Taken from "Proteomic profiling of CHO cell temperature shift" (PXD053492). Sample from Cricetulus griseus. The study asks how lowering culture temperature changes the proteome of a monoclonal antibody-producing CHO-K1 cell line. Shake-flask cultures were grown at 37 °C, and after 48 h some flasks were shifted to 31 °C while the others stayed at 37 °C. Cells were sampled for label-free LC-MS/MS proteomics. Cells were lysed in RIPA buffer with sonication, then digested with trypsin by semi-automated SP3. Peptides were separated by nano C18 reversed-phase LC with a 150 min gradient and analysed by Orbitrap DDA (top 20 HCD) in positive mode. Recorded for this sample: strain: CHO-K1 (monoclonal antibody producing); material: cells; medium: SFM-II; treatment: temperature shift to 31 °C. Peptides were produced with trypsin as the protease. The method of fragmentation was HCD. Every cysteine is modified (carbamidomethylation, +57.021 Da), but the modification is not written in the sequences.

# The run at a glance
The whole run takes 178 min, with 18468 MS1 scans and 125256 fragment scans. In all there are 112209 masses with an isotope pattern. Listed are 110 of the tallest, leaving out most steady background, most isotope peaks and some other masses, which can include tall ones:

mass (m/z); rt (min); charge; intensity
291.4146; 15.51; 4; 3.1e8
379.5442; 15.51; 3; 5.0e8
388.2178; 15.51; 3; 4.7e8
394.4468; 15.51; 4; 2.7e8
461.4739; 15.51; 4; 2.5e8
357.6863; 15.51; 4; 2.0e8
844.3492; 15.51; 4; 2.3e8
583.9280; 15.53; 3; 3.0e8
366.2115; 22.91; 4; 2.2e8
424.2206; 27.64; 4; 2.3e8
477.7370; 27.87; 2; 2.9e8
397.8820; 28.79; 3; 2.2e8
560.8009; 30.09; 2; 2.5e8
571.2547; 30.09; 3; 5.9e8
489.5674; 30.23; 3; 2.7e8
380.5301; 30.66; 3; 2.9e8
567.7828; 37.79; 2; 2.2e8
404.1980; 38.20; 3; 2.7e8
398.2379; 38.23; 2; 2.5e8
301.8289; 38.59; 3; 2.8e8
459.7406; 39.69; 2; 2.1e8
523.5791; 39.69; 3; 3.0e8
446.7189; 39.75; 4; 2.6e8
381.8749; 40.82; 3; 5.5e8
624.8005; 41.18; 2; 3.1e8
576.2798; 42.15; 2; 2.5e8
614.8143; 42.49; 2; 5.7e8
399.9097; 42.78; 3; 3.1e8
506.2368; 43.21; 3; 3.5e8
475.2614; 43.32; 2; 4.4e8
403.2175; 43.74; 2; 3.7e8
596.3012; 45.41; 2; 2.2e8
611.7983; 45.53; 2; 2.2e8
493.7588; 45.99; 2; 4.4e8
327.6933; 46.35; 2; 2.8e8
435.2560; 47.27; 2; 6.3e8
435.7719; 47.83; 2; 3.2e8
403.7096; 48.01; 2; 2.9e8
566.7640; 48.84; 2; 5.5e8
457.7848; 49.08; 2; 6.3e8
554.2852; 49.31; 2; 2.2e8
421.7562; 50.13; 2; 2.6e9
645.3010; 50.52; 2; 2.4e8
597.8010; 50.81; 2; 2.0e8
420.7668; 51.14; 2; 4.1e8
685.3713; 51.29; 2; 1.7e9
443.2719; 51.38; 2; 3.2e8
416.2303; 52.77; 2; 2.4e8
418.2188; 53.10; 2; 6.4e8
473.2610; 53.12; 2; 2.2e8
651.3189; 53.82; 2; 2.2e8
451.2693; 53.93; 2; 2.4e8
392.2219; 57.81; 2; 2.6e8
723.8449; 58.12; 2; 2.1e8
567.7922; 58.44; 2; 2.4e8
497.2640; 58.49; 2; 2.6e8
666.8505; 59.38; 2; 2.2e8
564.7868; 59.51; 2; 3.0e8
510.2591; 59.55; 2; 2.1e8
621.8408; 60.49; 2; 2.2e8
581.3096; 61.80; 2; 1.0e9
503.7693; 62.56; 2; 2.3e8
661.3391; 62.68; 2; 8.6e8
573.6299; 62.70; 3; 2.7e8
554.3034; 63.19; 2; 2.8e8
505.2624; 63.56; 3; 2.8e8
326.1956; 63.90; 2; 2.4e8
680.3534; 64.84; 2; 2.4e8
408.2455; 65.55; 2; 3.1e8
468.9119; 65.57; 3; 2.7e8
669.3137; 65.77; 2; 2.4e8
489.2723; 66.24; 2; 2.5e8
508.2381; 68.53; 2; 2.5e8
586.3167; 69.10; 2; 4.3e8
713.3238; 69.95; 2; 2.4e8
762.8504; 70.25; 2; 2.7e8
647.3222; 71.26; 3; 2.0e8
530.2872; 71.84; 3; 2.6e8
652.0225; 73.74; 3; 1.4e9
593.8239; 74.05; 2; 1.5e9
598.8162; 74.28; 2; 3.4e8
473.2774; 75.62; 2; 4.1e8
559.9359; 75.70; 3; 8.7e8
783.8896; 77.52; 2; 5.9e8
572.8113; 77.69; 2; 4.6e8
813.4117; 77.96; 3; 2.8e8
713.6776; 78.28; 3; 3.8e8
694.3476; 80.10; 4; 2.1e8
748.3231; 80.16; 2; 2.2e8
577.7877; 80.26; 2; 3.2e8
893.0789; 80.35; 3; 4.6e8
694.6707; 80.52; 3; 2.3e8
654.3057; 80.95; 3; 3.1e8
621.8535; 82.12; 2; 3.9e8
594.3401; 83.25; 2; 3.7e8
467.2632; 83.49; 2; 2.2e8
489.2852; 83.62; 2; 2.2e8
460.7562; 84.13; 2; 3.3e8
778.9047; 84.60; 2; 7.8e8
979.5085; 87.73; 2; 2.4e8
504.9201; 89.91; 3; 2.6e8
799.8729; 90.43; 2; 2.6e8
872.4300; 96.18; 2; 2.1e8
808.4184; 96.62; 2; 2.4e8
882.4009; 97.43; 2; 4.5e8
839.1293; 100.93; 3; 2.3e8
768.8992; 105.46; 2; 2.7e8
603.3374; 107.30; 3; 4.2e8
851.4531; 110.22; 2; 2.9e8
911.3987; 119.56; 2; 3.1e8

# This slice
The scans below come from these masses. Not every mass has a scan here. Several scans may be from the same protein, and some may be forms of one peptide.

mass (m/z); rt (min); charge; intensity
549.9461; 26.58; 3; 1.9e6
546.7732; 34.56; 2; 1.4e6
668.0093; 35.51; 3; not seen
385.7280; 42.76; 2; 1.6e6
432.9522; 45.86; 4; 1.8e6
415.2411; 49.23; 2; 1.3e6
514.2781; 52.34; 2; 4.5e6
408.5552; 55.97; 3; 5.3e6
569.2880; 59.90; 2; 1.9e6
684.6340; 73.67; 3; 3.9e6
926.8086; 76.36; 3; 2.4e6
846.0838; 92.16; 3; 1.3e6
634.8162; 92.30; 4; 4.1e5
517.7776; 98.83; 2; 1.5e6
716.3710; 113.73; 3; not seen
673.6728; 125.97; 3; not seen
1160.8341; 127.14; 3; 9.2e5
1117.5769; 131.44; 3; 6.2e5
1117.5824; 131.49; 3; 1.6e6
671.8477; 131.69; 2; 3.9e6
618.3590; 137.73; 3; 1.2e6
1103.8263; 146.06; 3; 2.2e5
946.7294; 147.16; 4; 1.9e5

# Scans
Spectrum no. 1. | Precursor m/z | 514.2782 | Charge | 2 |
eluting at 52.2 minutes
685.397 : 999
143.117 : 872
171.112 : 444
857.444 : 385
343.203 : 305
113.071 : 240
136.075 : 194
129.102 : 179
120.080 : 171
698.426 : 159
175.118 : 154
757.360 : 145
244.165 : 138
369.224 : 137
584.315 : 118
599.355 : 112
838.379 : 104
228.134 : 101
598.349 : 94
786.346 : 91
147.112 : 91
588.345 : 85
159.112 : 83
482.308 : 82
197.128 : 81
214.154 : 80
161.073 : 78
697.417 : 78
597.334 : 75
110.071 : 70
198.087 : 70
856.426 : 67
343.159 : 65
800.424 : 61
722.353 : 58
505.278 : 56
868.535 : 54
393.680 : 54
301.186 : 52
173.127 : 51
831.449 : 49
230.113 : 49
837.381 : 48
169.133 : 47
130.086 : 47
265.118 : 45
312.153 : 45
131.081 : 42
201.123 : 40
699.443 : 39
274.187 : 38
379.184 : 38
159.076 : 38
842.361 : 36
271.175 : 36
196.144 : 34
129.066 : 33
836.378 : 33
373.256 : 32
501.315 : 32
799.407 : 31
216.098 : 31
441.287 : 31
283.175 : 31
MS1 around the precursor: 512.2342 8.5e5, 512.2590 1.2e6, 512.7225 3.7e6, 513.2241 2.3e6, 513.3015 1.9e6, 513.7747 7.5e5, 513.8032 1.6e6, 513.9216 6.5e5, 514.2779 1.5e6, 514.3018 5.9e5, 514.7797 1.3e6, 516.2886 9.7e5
Annotation: 143.12 a2, 171.11 b2, 175.12 y1, 198.09 int(SQ-H2O), 216.10 int(SQ), 228.13 b3, 274.19 y2, 343.16 b4, 343.20 y6++, 373.26 y3, 501.32 y4, 505.28 p-H2O++, 588.35 y5, 685.40 y6, 800.42 y7, 857.44 y8
Best match: GLGDPSQVVR [99%]
Protein: Importin-4 isoform X1 (Ipo4, A0A9J7HGI5)

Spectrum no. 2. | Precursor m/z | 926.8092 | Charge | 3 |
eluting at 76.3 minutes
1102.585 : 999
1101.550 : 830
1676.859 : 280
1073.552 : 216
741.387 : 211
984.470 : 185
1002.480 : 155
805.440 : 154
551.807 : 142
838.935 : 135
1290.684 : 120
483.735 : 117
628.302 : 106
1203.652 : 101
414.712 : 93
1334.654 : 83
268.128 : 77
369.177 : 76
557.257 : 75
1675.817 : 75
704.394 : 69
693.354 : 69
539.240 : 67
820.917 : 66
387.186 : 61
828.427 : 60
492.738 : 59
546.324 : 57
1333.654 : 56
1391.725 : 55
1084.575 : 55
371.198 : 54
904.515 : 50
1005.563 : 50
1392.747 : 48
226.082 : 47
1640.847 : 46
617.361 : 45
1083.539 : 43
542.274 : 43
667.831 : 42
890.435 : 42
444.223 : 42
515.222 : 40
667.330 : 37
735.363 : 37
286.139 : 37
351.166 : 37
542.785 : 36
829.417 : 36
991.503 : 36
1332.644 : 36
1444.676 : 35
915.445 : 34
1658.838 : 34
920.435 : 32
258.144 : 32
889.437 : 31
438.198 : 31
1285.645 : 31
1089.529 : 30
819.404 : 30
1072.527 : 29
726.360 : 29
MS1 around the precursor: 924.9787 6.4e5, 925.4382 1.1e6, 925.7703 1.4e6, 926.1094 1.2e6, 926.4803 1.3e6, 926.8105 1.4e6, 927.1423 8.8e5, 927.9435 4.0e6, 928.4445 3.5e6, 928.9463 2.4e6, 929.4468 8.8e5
Annotation: 258.14 y2-NH3, 268.13 int(PST-H2O), 286.14 int(PST), 371.20 b6++, 387.19 int(PSTT), 414.71 b7++, 492.74 b9-H2O++, 515.22 b4, 542.27 b10-H2O++, 546.32 y5, 551.81 y11++, 617.36 y6, 628.30 b5, 704.39 y7, 735.36 b14-H2O++, 741.39 b6, 805.44 y8, 828.43 b7, 829.42 b16-H2O++, 838.94 y17++, 904.52 y9, 915.45 b8, 984.47 b9-H2O, 1002.48 b9, 1005.56 y10, 1072.53 b21-NH3++, 1073.55 a10, 1083.54 b10-H2O, 1101.55 b10, 1203.65 y12, 1285.65 b12, 1290.68 y13, 1391.73 y14, 1658.84 y17-H2O, 1675.82 b16, 1676.86 y17
Best match: RQDDLISSSVPSTTSTPTVTSATGLQK at M+1 [99%]
Protein: Protein phosphatase 1 regulatory subunit (A0A8C2MD94)

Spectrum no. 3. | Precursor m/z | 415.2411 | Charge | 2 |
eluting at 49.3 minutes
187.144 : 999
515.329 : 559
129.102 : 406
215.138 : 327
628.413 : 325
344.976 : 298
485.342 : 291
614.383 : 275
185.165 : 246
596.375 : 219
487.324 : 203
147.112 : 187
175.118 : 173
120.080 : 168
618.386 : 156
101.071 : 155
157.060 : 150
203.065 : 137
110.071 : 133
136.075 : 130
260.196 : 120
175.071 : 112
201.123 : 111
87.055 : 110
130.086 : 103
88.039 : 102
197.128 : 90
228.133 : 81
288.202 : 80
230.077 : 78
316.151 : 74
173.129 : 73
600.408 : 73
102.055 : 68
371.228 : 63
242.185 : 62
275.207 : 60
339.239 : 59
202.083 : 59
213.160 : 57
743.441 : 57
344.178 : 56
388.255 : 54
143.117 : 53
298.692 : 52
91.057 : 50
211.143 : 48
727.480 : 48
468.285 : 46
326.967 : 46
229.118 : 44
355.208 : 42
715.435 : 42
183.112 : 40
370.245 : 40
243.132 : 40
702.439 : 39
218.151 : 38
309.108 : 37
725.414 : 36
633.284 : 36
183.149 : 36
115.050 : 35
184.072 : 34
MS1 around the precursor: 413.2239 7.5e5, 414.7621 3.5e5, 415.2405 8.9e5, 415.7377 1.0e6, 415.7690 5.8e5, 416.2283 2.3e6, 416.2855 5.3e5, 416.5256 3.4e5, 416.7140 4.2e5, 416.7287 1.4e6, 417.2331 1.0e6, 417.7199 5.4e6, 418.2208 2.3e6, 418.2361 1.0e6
Annotation: 87.06 a1, 88.04 imm(D), 101.07 imm(Q), 129.10 y1-H2O, 130.09 y1-NH3, 147.11 y1, 202.08 a2, 230.08 b2, 242.19 y2-H2O, 260.20 y2, 370.25 y3-H2O, 371.23 y3-NH3, 388.26 y3, 487.32 y4, 600.41 y5, 715.44 y6
Best match: NDLVQLK [90%]
Protein: tRNA pseudouridine synthase Pus10 (Pus10, A0A061IIR2)

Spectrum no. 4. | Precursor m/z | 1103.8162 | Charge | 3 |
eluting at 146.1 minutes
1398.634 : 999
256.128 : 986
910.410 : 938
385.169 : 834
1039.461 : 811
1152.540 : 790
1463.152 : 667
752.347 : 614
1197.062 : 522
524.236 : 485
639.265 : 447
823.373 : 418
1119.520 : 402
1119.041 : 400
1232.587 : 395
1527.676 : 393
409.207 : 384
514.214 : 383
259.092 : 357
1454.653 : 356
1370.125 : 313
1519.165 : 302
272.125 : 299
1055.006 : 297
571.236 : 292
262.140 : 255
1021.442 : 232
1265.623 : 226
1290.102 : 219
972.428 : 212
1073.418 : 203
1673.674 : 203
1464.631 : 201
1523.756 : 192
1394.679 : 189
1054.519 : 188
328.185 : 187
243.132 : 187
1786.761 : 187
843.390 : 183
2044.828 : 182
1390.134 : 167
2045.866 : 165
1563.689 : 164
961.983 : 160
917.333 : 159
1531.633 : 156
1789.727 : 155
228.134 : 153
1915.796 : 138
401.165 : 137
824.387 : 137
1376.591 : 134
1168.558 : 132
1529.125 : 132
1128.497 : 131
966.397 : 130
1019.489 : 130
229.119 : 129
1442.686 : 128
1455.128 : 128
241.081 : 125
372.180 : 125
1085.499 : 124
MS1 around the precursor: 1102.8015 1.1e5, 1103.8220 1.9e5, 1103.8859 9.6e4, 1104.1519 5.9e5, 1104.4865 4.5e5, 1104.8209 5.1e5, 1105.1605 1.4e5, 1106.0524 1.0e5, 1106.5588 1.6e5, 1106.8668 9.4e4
Annotation: 228.13 a3, 229.12 int(VE), 241.08 int(EE-H2O), 243.13 int(EL), 256.13 b3, 259.09 int(EE), 262.14 y2, 272.13 int(AAE), 372.18 int(ELE), 385.17 b4, 401.17 int(AAEE), 409.21 y3, 514.21 b5, 524.24 y4, 571.24 b6, 639.27 y5, 752.35 y6, 823.37 y7, 910.41 y8, 917.33 b9, 1021.44 y9-H2O, 1039.46 y9, 1054.52 y18++, 1073.42 b11, 1119.04 y19++, 1152.54 y10, 1168.56 y20++, 1197.06 y21++, 1232.59 y22++, 1265.62 y11, 1290.10 y23++, 1370.13 y24++, 1390.13 y25-NH3++, 1394.68 y12, 1398.63 y25++, 1454.65 y26-NH3++, 1463.15 y26++, 1519.17 y27-NH3++, 1527.68 y27++, 1673.67 b16, 1786.76 b17, 1915.80 b18, 2044.83 b19
Best match: (ac)-AAAEEGCDAGVEADRELEELLESALDDFDK [99%]
Protein: Peroxisomal biogenesis factor 19 (PEX19, Q60415)

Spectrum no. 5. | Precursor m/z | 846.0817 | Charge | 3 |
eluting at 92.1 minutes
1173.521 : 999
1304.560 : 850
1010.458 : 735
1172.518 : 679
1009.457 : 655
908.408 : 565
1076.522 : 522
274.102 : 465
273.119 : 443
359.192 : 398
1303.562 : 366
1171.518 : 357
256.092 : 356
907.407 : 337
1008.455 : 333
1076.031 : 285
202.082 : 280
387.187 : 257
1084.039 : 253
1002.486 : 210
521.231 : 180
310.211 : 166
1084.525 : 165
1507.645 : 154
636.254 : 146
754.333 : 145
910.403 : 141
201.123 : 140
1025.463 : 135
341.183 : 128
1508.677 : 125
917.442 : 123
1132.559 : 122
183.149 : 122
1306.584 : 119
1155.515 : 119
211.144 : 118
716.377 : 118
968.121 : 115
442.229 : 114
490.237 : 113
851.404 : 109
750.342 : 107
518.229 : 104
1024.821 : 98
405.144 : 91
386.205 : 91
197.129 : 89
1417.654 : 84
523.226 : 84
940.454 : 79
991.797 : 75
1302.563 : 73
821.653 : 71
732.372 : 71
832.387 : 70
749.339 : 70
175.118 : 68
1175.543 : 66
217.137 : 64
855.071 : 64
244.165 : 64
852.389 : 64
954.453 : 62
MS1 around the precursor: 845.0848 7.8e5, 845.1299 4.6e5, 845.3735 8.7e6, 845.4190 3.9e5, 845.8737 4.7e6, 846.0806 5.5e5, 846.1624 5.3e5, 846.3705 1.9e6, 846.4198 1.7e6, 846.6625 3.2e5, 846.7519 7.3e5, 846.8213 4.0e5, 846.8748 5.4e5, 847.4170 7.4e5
Annotation: 202.08 b2, 244.17 y2, 256.09 b3-NH3, 273.12 b3, 386.21 b4, 832.39 y15++, 917.44 y17++, 1002.49 y19++, 1076.03 y20++, 1132.56 y21++
Best match: SNAIFGLGLLAEHGGCPAQDHFPK [90%]
Protein: Importin-4 isoform X1 (Ipo4, A0A9J7HGI5)
Likely co-fragmented peptide: GTDIMYTGTIDCWR (2+, m/z 844.87): 175.12 y1, 274.10 b3, 387.19 b4, 518.23 b5, 521.23 y3, 636.25 y4, 749.34 y5, 907.41 y7, 1008.46 y8, 1171.52 y9, 1302.56 y10

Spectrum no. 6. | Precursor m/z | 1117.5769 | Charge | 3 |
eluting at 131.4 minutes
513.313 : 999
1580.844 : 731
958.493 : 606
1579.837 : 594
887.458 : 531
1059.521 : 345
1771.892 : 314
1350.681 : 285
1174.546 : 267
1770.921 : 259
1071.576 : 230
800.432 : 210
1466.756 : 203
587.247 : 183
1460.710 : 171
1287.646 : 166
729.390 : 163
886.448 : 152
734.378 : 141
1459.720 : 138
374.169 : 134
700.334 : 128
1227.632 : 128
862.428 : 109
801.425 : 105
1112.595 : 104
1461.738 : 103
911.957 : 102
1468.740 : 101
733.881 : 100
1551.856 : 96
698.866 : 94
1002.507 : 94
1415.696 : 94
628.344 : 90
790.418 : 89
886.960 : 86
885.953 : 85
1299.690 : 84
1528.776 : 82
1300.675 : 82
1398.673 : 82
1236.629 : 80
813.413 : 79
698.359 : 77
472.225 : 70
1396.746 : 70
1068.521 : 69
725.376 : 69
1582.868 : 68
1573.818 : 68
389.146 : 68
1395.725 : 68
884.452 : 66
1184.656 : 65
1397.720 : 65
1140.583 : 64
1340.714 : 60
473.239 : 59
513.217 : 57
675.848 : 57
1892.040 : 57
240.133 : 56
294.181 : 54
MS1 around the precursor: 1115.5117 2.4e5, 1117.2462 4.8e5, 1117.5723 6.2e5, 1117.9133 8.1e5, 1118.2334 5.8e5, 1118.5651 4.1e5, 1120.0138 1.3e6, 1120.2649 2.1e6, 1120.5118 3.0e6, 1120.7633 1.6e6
Annotation: no assignments
Best match: no reliable match

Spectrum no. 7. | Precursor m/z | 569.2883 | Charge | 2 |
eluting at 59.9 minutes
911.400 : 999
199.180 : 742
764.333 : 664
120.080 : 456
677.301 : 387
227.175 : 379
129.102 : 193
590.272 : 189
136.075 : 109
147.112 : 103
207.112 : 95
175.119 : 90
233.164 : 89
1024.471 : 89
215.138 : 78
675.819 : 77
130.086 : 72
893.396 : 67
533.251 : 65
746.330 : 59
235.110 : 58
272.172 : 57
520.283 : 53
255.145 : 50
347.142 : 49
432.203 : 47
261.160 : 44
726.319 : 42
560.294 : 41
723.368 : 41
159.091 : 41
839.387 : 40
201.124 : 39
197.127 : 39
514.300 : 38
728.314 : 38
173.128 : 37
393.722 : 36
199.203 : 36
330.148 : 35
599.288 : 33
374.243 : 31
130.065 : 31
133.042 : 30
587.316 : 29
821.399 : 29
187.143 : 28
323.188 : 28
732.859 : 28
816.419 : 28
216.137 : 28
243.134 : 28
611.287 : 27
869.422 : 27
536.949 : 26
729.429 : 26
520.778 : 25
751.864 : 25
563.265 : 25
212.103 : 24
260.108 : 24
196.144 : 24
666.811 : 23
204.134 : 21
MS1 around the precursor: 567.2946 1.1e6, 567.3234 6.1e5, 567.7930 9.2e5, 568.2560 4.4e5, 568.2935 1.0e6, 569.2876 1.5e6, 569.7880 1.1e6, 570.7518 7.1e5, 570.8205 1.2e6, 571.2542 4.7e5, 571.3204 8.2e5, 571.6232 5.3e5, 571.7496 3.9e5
Annotation: 120.08 imm(F), 133.04 imm(C(cam)), 175.12 y1, 199.18 a2, 227.18 b2, 233.16 int(LF-CO), 255.15 y2-NH3, 261.16 int(LF), 272.17 y2, 330.15 y6-H2O++, 374.24 b3, 432.20 y3, 533.25 y4, 587.32 b6-H2O, 590.27 y5, 677.30 y6, 746.33 y7-H2O, 764.33 y7, 893.40 y8-H2O, 911.40 y8, 1024.47 y9
Best match: LLFSSGTCPR [99%]
Protein: tRNA pseudouridine synthase Pus10 (Pus10, A0A061IIR2)

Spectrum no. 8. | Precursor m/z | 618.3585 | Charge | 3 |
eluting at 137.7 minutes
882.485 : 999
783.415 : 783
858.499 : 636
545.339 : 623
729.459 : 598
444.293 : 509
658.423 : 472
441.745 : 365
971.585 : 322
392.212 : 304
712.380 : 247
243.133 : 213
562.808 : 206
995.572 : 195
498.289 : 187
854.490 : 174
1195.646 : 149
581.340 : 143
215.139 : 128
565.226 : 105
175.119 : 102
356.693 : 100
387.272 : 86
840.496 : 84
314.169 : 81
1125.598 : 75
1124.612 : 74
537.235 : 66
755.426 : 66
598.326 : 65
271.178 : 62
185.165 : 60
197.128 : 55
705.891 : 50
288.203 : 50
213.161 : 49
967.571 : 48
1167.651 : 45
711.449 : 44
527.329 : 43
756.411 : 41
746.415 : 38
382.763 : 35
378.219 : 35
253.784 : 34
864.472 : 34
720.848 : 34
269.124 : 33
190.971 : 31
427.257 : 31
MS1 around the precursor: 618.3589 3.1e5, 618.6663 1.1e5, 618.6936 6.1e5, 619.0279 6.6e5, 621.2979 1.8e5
Annotation: 175.12 y1, 185.17 int(VL-CO), 197.13 int(PV), 213.16 int(VL), 215.14 int(LT), 243.13 int(LE), 269.12 b2-NH3, 271.18 y2-NH3, 288.20 y2, 314.17 int(LEA), 356.69 b6++, 387.27 y3, 392.21 b7++, 427.26 int(LEAL), 441.75 b8++, 444.29 y4, 498.29 b9++, 527.33 y5-H2O, 545.34 y5, 562.81 b10++, 581.34 b5, 598.33 b11++, 658.42 y6, 711.45 y7-H2O, 712.38 b6, 729.46 y7, 755.43 a7, 783.42 b7, 840.50 y8-H2O, 854.49 a8, 858.50 y8, 864.47 b8-H2O, 882.49 b8, 967.57 a9, 971.59 y9, 995.57 b9, 1124.61 b10, 1167.65 a11, 1195.65 b11
Best match: ERPVVMAVLEALTGVLR [99%]
Protein: Importin-4 isoform X1 (Ipo4, A0A9J7HGI5)

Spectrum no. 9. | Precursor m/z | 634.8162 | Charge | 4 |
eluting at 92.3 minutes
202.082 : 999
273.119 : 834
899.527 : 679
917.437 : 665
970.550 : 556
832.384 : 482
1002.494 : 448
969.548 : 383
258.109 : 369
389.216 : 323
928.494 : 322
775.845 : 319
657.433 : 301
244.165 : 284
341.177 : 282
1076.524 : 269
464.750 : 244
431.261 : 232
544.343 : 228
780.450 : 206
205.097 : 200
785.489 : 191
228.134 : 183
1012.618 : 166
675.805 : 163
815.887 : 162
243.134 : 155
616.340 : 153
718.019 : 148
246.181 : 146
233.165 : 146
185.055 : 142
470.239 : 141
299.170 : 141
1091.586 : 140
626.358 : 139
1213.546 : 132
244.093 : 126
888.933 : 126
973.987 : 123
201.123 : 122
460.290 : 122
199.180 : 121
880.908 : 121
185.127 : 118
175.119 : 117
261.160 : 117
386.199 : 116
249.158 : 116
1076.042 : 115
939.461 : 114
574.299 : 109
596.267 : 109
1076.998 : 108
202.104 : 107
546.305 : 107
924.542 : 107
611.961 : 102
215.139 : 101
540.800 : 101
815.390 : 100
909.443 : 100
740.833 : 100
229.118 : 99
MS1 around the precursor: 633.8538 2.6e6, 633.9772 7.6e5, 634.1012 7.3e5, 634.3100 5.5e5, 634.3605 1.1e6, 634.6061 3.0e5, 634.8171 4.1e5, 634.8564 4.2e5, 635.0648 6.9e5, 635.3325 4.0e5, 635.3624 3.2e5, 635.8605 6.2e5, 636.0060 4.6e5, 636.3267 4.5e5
The same neutral mass as scan 5, at another charge and at about the same time. Recurring here: that scan's b2, b3, b4, y2, y15++, y17++, y19++ and y20++.
Annotation: 185.06 b2-NH3, 185.13 int(AI), 202.08 b2, 205.10 int(FG), 228.13 int(GLG), 233.17 int(IF-CO), 244.09 int(QD), 244.17 y2, 261.16 int(IF), 273.12 b3, 299.17 int(NAI), 386.20 b4, 389.22 int(AIFG), 470.24 y8++, 611.96 y17+++, 675.81 y12++, 775.85 y14++, 832.38 y15++, 888.93 y16++, 917.44 y17++, 939.46 y8, 969.55 b10-NH3, 973.99 y18++, 1002.49 y19++, 1076.04 y20++, 1213.55 y11
Best match: SNAIFGLGLLAEHGGCPAQDHFPK [99%]
Protein: Importin-4 isoform X1 (Ipo4, A0A9J7HGI5)
Likely co-fragmented peptide: AGELNQLLNAVK (2+, m/z 635.36): 246.18 y2, 258.11 b3, 431.26 y4, 544.34 y5, 657.43 y6, 785.49 y7, 899.53 y8, 1012.62 y9

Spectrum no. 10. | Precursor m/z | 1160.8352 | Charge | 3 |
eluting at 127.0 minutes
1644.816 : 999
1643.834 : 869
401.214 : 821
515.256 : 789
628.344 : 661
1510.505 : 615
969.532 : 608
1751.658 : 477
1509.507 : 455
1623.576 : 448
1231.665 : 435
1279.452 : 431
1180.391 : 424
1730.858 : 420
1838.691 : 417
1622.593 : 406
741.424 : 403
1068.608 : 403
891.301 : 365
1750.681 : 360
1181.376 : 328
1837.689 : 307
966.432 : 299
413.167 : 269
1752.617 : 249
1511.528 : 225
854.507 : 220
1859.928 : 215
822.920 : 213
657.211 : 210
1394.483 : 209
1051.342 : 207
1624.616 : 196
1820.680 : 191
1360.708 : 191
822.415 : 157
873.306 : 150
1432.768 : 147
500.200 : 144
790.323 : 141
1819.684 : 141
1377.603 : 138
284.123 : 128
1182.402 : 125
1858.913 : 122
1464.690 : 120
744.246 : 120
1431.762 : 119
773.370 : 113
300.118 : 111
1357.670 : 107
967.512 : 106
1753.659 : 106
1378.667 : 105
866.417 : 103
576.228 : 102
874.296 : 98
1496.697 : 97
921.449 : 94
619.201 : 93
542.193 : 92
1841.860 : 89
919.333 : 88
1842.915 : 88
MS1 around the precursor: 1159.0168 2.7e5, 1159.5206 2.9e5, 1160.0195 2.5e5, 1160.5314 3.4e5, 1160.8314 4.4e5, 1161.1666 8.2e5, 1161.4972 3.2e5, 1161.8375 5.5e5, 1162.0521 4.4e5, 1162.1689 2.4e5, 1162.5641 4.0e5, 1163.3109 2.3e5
Annotation: 284.12 int(PDA), 300.12 int(SPD), 401.21 y3, 413.17 int(PDAE), 515.26 y4, 542.19 b5, 576.23 int(PDAEY), 628.34 y5, 657.21 b6, 741.42 y6, 744.25 b7, 822.42 y14++, 822.92 y14++ 13C, 854.51 y7, 873.31 b8-H2O, 891.30 b8, 919.33 b16++, 921.45 y16-NH3++, 969.53 y8, 1051.34 b9, 1068.61 y9, 1180.39 b10, 1231.67 y10, 1279.45 b11, 1360.71 y11, 1394.48 b12, 1431.76 y12, 1432.77 y12 13C, 1509.51 b13, 1510.51 b13 13C, 1622.59 b14, 1643.83 y14, 1730.86 y15, 1750.68 b15, 1819.68 b16-H2O, 1820.68 b16-NH3, 1837.69 b16, 1838.69 b16 13C, 1841.86 y16-NH3, 1858.91 y16, 1859.93 y16 13C
Best match: HDDSSDSFCEVDDIQSPDAEYVDLLLNPER [99%]
Protein: ERO1-like protein alpha (Ero1a, A0A8C2LW91)

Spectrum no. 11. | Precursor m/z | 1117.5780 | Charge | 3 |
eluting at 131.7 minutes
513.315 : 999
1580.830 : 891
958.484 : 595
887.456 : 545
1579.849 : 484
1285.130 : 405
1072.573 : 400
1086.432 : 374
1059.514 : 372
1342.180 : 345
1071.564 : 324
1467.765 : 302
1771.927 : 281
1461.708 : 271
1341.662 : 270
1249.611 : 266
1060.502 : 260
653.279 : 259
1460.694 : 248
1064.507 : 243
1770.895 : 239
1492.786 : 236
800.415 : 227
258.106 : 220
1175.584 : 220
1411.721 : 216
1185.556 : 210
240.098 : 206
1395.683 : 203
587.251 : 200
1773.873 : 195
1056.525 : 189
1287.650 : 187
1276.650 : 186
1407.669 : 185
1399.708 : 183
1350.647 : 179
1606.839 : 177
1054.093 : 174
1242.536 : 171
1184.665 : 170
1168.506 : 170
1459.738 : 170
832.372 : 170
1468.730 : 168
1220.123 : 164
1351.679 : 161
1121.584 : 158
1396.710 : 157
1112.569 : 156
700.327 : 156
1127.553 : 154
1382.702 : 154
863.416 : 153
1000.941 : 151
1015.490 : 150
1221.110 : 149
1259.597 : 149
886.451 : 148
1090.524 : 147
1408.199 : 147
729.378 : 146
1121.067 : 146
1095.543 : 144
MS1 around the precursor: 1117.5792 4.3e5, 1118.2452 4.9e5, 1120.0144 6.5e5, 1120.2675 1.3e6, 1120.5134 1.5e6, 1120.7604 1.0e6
Annotation: 513.32 y4, 587.25 int(PTLCD), 729.38 y6, 800.42 y7, 887.46 y8, 958.48 y9, 1071.56 y10, 1072.57 y10 13C, 1184.67 y11, 1396.71 b13, 1459.74 y13, 1467.77 b14, 1580.83 b15, 1770.90 y16
Best match: ATEQ(deam)LQTALRDPAALPTLCDLLASATDPQIR [45%]; else ATEQLQ(deam)TALRDPAALPTLCDLLASATDPQIR [35%]
Protein: Importin-4 isoform X1 (Ipo4, A0A9J7HGI5), if the peptide is right

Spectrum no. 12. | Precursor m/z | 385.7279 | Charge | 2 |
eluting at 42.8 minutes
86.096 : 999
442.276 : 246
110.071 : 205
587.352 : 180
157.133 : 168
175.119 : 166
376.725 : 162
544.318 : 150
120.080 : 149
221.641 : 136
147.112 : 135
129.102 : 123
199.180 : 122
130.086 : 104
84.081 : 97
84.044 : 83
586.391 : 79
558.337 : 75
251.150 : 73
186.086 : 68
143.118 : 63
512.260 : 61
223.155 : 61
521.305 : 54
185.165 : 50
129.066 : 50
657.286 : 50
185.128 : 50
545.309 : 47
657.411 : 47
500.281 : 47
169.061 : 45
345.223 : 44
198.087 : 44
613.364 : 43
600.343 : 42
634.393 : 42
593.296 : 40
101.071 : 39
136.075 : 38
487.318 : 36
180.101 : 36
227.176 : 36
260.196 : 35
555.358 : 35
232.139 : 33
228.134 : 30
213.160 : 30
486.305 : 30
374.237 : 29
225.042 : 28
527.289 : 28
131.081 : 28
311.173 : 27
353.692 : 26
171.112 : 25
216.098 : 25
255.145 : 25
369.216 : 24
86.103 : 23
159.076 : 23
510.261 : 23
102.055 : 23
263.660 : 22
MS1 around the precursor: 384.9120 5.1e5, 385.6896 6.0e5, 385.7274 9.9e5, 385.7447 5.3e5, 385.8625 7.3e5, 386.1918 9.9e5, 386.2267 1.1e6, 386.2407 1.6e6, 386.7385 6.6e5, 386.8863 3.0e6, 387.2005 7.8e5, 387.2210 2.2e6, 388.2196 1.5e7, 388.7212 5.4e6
Annotation: 84.04 imm(Q-NH3), 86.10 imm(L/I), 101.07 a1, 175.12 y1, 198.09 b2-H2O, 216.10 b2, 221.64 y4++, 232.14 y2, 311.17 b3-H2O, 345.22 y3, 376.73 p-H2O++, 442.28 y4, 521.31 b5-H2O, 555.36 y5
Best match: QSLPLGR [99%]
Protein: tRNA pseudouridine synthase Pus10 (Pus10, A0A061IIR2)

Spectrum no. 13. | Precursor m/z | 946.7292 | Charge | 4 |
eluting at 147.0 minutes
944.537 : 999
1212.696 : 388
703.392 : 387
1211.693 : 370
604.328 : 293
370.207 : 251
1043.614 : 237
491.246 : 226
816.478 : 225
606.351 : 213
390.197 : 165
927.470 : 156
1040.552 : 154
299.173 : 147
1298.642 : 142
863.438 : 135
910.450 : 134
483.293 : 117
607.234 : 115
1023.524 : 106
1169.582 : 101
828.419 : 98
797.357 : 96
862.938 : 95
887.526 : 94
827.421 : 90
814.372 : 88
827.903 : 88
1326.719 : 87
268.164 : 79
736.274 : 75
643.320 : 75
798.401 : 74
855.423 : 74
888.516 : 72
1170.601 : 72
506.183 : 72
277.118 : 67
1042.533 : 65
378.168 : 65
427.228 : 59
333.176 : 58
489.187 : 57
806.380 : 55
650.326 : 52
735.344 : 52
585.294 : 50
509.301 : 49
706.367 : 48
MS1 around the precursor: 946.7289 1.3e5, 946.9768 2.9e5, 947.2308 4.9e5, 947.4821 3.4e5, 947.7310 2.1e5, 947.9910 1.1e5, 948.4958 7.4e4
Annotation: 268.16 int(PAV), 277.12 int(FE), 299.17 b3, 333.18 y3, 370.21 b4, 378.17 int(ETF), 390.20 y4, 427.23 int(LNQA), 483.29 b5, 491.25 y5, 506.18 int(FEND), 604.33 y6, 606.35 y13++, 643.32 b6, 703.39 y7, 797.36 b8-NH3, 816.48 y8, 887.53 y9, 910.45 b9-NH3, 927.47 b9, 944.54 y10, 1023.52 b10-NH3, 1040.55 b10, 1043.61 y11, 1169.58 b11, 1211.69 y13, 1212.70 y13 13C, 1298.64 b12, 1326.72 y14
Best match: ALNALCNGLIEELNQALETFENDPAVGAIVLTGGEK [99%]
Protein: Enoyl-CoA hydratase, mitochondrial (Echs1, A0A9J7FPH4)

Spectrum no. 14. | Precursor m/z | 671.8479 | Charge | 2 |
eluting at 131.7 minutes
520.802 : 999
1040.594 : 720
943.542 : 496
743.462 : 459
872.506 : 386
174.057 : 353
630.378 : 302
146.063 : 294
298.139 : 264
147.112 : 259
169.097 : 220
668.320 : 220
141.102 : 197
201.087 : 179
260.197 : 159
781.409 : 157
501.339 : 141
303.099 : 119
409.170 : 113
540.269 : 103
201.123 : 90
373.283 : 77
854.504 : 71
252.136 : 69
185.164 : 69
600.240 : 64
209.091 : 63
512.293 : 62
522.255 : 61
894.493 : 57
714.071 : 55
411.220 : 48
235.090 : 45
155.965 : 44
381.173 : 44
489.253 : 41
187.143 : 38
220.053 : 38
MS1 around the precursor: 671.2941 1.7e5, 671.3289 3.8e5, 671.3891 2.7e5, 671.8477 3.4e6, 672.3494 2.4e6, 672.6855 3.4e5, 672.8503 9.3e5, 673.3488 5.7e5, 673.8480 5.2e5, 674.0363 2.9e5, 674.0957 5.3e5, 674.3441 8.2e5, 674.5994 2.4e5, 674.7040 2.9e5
Annotation: 141.10 int(PA-CO), 146.06 a1, 147.11 y1, 169.10 int(PA), 174.06 b1, 201.09 int(AE), 260.20 y2, 298.14 int(EPA), 303.10 b2, 373.28 y3, 411.22 int(PAEL), 501.34 y4, 512.29 y9-NH3++, 520.80 y9++, 630.38 y5, 668.32 int(PAELEQ), 743.46 y6, 854.50 y7-H2O, 872.51 y7, 943.54 y8, 1040.59 y9
Best match: (ac)-MEPAELEQILK [99%]
Protein: Importin-4 isoform X1 (Ipo4, A0A9J7HGI5)

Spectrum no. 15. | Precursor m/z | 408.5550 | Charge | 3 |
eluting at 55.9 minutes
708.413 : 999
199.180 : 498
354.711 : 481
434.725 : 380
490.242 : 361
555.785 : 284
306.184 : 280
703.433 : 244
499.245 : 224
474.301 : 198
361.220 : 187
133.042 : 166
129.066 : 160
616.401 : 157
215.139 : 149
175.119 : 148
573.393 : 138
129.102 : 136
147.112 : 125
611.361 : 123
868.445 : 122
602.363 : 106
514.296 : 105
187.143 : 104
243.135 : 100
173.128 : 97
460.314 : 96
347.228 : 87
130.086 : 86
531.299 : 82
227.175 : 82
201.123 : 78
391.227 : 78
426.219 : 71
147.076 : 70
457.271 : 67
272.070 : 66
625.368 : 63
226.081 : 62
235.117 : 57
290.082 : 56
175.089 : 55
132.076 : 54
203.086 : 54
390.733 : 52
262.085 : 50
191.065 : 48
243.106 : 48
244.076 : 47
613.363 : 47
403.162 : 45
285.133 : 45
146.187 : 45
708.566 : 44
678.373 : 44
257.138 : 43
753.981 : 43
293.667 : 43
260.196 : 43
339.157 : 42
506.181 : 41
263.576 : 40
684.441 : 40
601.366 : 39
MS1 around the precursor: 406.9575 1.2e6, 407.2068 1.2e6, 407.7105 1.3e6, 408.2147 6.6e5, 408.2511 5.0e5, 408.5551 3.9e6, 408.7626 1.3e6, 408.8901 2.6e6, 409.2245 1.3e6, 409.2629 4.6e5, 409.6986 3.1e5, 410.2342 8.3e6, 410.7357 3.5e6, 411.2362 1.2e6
Annotation: 133.04 imm(C(cam)), 173.13 int(LS-CO), 175.12 y1, 199.18 a2, 201.12 int(LS), 215.14 int(LE-CO), 227.18 b2, 235.12 int(PH), 243.14 int(LE), 262.09 int(EC-CO), 272.07 int(EC-H2O), 290.08 int(EC), 306.18 y5++, 354.71 y6++, 361.22 y3, 403.16 int(LEC), 434.73 y7++, 474.30 y4, 490.24 y8-H2O++, 499.25 y8++, 555.79 y9++, 611.36 y5, 708.41 y6, 868.45 y7
Best match: LLECPHLSVR [99%]
Protein: Importin-4 isoform X1 (Ipo4, A0A9J7HGI5)

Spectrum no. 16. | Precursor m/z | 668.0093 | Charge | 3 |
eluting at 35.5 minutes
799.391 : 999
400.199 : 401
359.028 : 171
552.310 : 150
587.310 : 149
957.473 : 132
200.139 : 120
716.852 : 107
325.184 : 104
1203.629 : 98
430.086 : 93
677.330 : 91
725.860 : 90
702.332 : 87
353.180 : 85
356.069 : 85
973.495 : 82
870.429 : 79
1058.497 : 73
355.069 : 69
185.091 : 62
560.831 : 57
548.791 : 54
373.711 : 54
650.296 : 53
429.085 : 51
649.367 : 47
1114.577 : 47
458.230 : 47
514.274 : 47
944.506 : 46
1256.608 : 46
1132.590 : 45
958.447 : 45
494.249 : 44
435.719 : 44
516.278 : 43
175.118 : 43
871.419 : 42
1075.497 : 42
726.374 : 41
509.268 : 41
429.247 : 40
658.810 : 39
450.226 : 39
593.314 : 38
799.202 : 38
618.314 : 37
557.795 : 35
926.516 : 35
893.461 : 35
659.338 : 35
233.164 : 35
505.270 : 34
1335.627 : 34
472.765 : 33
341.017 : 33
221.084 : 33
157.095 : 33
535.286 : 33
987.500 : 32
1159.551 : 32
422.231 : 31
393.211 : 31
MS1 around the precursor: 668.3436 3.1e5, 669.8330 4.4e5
Annotation: 157.10 int(PS-CO), 185.09 int(PS), 200.14 b2, 325.18 b7++, 353.18 int(PSPA), 373.71 b8++, 393.21 int(PPPT), 400.20 y8++, 429.25 y4, 435.72 y9++, 472.77 b10++, 514.27 b11-H2O++, 516.28 y5, 535.29 b6-NH3, 552.31 b6, 557.80 b12-H2O++, 587.31 y6, 593.31 b13-H2O++, 649.37 b7, 677.33 y14++, 702.33 y7, 716.85 y15-H2O++, 725.86 y15++, 799.39 y8, 870.43 y9, 926.52 b10-H2O, 944.51 b10, 957.47 y10, 1058.50 y11, 1114.58 b12-H2O, 1132.59 b12, 1159.55 y12, 1203.63 b13, 1256.61 y13
Best match: AKPSPAPPPTTSAPDASGPQK [99%]
Protein: Peroxisomal biogenesis factor 19 (PEX19, Q60415)

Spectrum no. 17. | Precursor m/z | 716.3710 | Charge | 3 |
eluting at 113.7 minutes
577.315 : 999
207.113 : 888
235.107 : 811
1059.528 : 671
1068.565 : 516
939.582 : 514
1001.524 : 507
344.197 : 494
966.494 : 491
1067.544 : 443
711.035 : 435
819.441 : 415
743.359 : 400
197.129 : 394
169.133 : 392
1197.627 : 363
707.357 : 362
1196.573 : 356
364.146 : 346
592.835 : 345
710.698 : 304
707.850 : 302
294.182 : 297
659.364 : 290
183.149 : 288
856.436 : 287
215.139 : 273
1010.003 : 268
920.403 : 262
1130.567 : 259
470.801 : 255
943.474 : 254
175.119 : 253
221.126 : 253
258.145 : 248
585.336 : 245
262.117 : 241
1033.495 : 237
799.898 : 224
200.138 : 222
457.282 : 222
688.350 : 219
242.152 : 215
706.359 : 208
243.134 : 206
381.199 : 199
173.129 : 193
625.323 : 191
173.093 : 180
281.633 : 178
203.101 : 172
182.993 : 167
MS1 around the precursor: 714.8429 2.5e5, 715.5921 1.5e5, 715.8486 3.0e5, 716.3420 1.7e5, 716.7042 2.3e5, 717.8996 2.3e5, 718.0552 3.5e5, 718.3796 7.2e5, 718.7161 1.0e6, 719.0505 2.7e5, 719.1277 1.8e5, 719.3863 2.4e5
Annotation: 294.18 y2, 710.70 p-NH3+++, 711.04 p-NH3+++ 13C, 743.36 b13++, 799.90 b14++, 856.44 b15++, 920.40 b8, 1001.52 y9, 1010.00 y18++, 1033.50 b9
Best match: KMESSVEELISDHLLAAFK [90%]
Protein: tRNA pseudouridine synthase Pus10 (Pus10, A0A061IIR2)

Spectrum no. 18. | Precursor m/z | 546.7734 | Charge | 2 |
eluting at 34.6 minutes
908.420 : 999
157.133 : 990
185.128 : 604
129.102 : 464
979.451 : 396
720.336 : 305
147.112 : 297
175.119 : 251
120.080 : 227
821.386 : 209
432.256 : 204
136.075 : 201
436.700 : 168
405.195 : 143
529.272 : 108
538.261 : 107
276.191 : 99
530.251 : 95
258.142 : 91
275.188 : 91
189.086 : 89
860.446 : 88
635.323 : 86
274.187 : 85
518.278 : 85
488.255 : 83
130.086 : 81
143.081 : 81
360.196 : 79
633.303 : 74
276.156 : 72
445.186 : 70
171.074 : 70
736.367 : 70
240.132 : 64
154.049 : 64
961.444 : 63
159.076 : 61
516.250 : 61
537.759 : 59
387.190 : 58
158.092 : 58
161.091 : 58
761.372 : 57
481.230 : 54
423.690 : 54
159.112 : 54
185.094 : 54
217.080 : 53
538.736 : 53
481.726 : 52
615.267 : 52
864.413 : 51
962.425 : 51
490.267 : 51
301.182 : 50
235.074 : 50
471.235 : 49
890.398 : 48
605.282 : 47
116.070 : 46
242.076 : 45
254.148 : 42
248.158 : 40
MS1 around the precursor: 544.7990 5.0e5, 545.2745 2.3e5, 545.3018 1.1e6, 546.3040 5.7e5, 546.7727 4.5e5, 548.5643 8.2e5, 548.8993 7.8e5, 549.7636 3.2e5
Annotation: 129.10 y1-H2O, 130.09 y1-NH3, 147.11 y1, 157.13 a2, 159.08 int(AS), 161.09 int(ST-CO), 171.07 int(ST-H2O), 185.13 b2, 189.09 int(ST), 254.15 b3-H2O, 258.14 y2-H2O, 276.16 y2, 387.19 y3-H2O, 405.20 y3, 481.23 y9-H2O++, 518.28 y4, 537.76 p-H2O++, 538.26 p-NH3++, 633.30 y5, 720.34 y6, 821.39 y7, 890.40 y8-H2O, 908.42 y8, 961.44 y9-H2O, 962.43 y9-NH3, 979.45 y9
Best match: LASTSDIEEK [99%]
Protein: Protein phosphatase 1 regulatory subunit (A0A8C2MD94)

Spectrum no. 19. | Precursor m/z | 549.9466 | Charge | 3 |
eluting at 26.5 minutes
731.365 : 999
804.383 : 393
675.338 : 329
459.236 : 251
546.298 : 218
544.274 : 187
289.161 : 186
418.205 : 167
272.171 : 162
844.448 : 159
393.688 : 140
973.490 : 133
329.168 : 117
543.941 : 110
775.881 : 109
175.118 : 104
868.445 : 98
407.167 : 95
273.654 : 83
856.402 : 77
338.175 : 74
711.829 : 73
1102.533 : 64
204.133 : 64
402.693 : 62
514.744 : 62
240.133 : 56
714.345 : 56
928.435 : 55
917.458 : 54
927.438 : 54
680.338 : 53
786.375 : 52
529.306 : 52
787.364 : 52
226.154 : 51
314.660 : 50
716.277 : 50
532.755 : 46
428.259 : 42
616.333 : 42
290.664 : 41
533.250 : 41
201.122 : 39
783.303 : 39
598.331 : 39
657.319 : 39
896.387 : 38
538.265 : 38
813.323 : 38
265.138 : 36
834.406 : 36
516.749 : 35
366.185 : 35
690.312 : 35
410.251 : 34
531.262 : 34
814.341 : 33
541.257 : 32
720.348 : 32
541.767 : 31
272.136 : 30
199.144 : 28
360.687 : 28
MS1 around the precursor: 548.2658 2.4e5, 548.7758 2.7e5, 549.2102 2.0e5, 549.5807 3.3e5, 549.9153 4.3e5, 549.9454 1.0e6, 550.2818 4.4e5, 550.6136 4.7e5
Annotation: 175.12 y1, 265.14 y4-NH3++, 272.14 y2-NH3, 273.65 y4++, 289.16 y2, 329.17 y5-H2O++, 338.18 y5++, 366.19 b7++, 393.69 y6-H2O++, 402.69 y6++, 410.25 b4-H2O, 418.21 y3, 428.26 b4, 459.24 y7++, 516.75 y8++, 529.31 b5, 543.94 p-H2O+++, 544.27 p-NH3+++, 546.30 y4, 598.33 b6-H2O, 616.33 b6, 675.34 y5, 680.34 b12++, 714.35 b7-NH3, 731.37 b7, 786.38 y6-H2O, 804.38 y6, 844.45 b8, 917.46 y7, 973.49 b9, 1102.53 b10
Best match: RLASTSDIEEKENR [99%]
Protein: Protein phosphatase 1 regulatory subunit (A0A8C2MD94)

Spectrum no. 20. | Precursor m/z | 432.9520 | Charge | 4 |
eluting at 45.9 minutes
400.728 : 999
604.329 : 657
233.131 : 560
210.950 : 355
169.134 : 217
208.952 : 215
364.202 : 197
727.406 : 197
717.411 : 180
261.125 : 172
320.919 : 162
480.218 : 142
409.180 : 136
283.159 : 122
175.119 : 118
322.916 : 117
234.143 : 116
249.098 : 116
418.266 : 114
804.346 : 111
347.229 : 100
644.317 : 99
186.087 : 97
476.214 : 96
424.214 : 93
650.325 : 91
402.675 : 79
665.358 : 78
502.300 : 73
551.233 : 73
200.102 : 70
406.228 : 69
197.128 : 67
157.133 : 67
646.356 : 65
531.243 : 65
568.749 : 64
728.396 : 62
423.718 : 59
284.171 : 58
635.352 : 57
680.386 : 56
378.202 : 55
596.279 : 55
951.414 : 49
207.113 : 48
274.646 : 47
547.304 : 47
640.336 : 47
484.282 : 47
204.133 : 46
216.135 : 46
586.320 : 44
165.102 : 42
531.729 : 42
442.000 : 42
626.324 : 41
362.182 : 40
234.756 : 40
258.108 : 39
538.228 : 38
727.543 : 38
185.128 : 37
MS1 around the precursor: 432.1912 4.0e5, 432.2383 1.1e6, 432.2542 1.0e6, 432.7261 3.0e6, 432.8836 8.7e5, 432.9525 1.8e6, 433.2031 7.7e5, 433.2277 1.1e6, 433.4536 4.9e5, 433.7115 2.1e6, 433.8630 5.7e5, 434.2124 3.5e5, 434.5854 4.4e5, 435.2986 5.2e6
Annotation: 284.17 y2, 402.68 y6++, 409.18 b4, 476.21 y7++, 480.22 b5, 484.28 y4, 531.24 y8-H2O++, 531.73 y8-NH3++, 568.75 y9++, 644.32 y5, 650.33 b7, 804.35 y6, 951.41 y7
Best match: AAHEALGQFCCSLHK [90%]
Protein: Importin-4 isoform X1 (Ipo4, A0A9J7HGI5)
Likely co-fragmented peptide: M(ox)LGEALSK (2+, m/z 432.72): 234.14 y2, 261.13 b2, 347.23 y3, 418.27 y4, 547.30 y5, 604.33 y6, 717.41 y7

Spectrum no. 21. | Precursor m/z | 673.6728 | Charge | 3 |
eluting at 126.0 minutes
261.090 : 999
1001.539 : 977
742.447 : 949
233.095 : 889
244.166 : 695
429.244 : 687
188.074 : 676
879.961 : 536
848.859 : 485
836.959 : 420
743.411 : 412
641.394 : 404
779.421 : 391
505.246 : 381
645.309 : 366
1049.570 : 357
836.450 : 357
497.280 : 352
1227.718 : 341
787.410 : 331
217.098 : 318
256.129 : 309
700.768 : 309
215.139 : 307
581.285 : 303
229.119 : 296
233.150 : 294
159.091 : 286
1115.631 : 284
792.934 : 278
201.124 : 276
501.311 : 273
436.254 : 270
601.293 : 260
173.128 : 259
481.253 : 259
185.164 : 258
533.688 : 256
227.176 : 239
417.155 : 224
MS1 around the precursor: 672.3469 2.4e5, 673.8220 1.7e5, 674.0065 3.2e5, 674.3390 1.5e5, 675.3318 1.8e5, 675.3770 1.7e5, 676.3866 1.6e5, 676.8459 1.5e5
Annotation: 233.10 a2, 261.09 b2, 436.25 y4, 792.93 y14++, 836.45 y15++, 836.96 y15++ 13C, 879.96 y16++, 1001.54 y9, 1227.72 y11
Best match: MESSVEELISDHLLAAFK [90%]
Protein: tRNA pseudouridine synthase Pus10 (Pus10, A0A061IIR2)

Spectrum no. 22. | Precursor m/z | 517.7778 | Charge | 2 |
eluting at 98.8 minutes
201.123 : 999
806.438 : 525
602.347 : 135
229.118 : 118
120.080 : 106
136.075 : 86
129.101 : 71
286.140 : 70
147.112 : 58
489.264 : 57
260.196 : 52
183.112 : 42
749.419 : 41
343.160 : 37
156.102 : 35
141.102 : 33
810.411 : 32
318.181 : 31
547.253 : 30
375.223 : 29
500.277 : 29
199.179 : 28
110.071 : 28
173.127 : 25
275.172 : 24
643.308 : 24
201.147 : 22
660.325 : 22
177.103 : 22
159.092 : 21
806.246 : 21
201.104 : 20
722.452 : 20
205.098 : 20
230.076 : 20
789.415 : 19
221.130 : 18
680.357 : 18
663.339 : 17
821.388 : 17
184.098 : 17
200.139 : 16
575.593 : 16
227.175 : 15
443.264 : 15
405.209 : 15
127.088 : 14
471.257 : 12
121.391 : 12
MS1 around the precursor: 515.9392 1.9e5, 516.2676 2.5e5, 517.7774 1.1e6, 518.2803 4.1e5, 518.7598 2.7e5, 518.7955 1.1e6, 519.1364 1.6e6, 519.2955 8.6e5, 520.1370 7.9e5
Annotation: 120.08 imm(F), 129.10 y1-H2O, 147.11 y1, 177.10 int(GF-CO), 201.12 a2, 205.10 int(GF), 229.12 b2, 230.08 int(ND), 260.20 y2, 286.14 b3, 318.18 int(IGF), 343.16 int(LND), 375.22 y3, 471.26 y4-H2O, 489.26 y4, 602.35 y5, 643.31 b6-NH3, 749.42 y6, 789.42 y7-NH3, 806.44 y7
Best match: DIGFLNDLK [99%]
Protein: tRNA pseudouridine synthase Pus10 (Pus10, A0A061IIR2)

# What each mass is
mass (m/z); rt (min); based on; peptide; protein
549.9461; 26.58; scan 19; RLASTSDIEEKENR; Protein phosphatase 1 regulatory subunit (A0A8C2MD94)
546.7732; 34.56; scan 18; LASTSDIEEK; Protein phosphatase 1 regulatory subunit (A0A8C2MD94)
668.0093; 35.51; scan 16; AKPSPAPPPTTSAPDASGPQK; PEX19
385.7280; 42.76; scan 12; QSLPLGR; Pus10
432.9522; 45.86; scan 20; AAHEALGQFCCSLHK; Ipo4
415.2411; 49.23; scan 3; NDLVQLK; Pus10
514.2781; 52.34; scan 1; GLGDPSQVVR; Ipo4
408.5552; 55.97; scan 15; LLECPHLSVR; Ipo4
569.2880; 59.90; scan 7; LLFSSGTCPR; Pus10
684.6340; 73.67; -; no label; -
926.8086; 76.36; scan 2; RQDDLISSSVPSTTSTPTVTSATGLQK at M+1; Protein phosphatase 1 regulatory subunit (A0A8C2MD94)
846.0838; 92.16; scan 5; SNAIFGLGLLAEHGGCPAQDHFPK; Ipo4
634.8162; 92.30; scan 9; SNAIFGLGLLAEHGGCPAQDHFPK; Ipo4
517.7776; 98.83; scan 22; DIGFLNDLK; Pus10
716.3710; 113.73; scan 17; KMESSVEELISDHLLAAFK; Pus10
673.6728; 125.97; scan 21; MESSVEELISDHLLAAFK; Pus10
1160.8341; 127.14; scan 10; HDDSSDSFCEVDDIQSPDAEYVDLLLNPER; Ero1a
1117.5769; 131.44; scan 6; no label; -
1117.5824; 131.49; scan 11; ATEQ(deam)LQTALRDPAALPTLCDLLASATDPQIR (only a guess); Ipo4, if the peptide is right
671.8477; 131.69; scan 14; (ac)-MEPAELEQILK; Ipo4
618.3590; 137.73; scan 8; ERPVVMAVLEALTGVLR; Ipo4
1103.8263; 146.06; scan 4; (ac)-AAAEEGCDAGVEADRELEELLESALDDFDK; PEX19
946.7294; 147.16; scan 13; ALNALCNGLIEELNQALETFENDPAVGAIVLTGGEK; Echs1

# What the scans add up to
- Scans 1, 5, 8, 9, 14, 15 and 20: 6 peptides of Importin-4 isoform X1 (Ipo4, A0A9J7HGI5). These scans cover residues 1-11, 402-411, 705-714, 716-730, 764-780 and 917-940 of its 1114 residues. Scan 11 may belong here too.
- Scans 2, 18 and 19: 3 peptides of Protein phosphatase 1 regulatory subunit (A0A8C2MD94). These scans cover residues 504-517 and 558-584 of its 1031 residues.
- Scans 3, 7, 12, 17, 21 and 22: 6 peptides of tRNA pseudouridine synthase Pus10 (Pus10, A0A061IIR2). These scans cover residues 14-23, 168-181, 311-329 and 426-434 of its 527 residues.
- Scans 4 and 16: 2 peptides of Peroxisomal biogenesis factor 19 (PEX19, Q60415). These scans cover residues 2-52 of its 299 residues.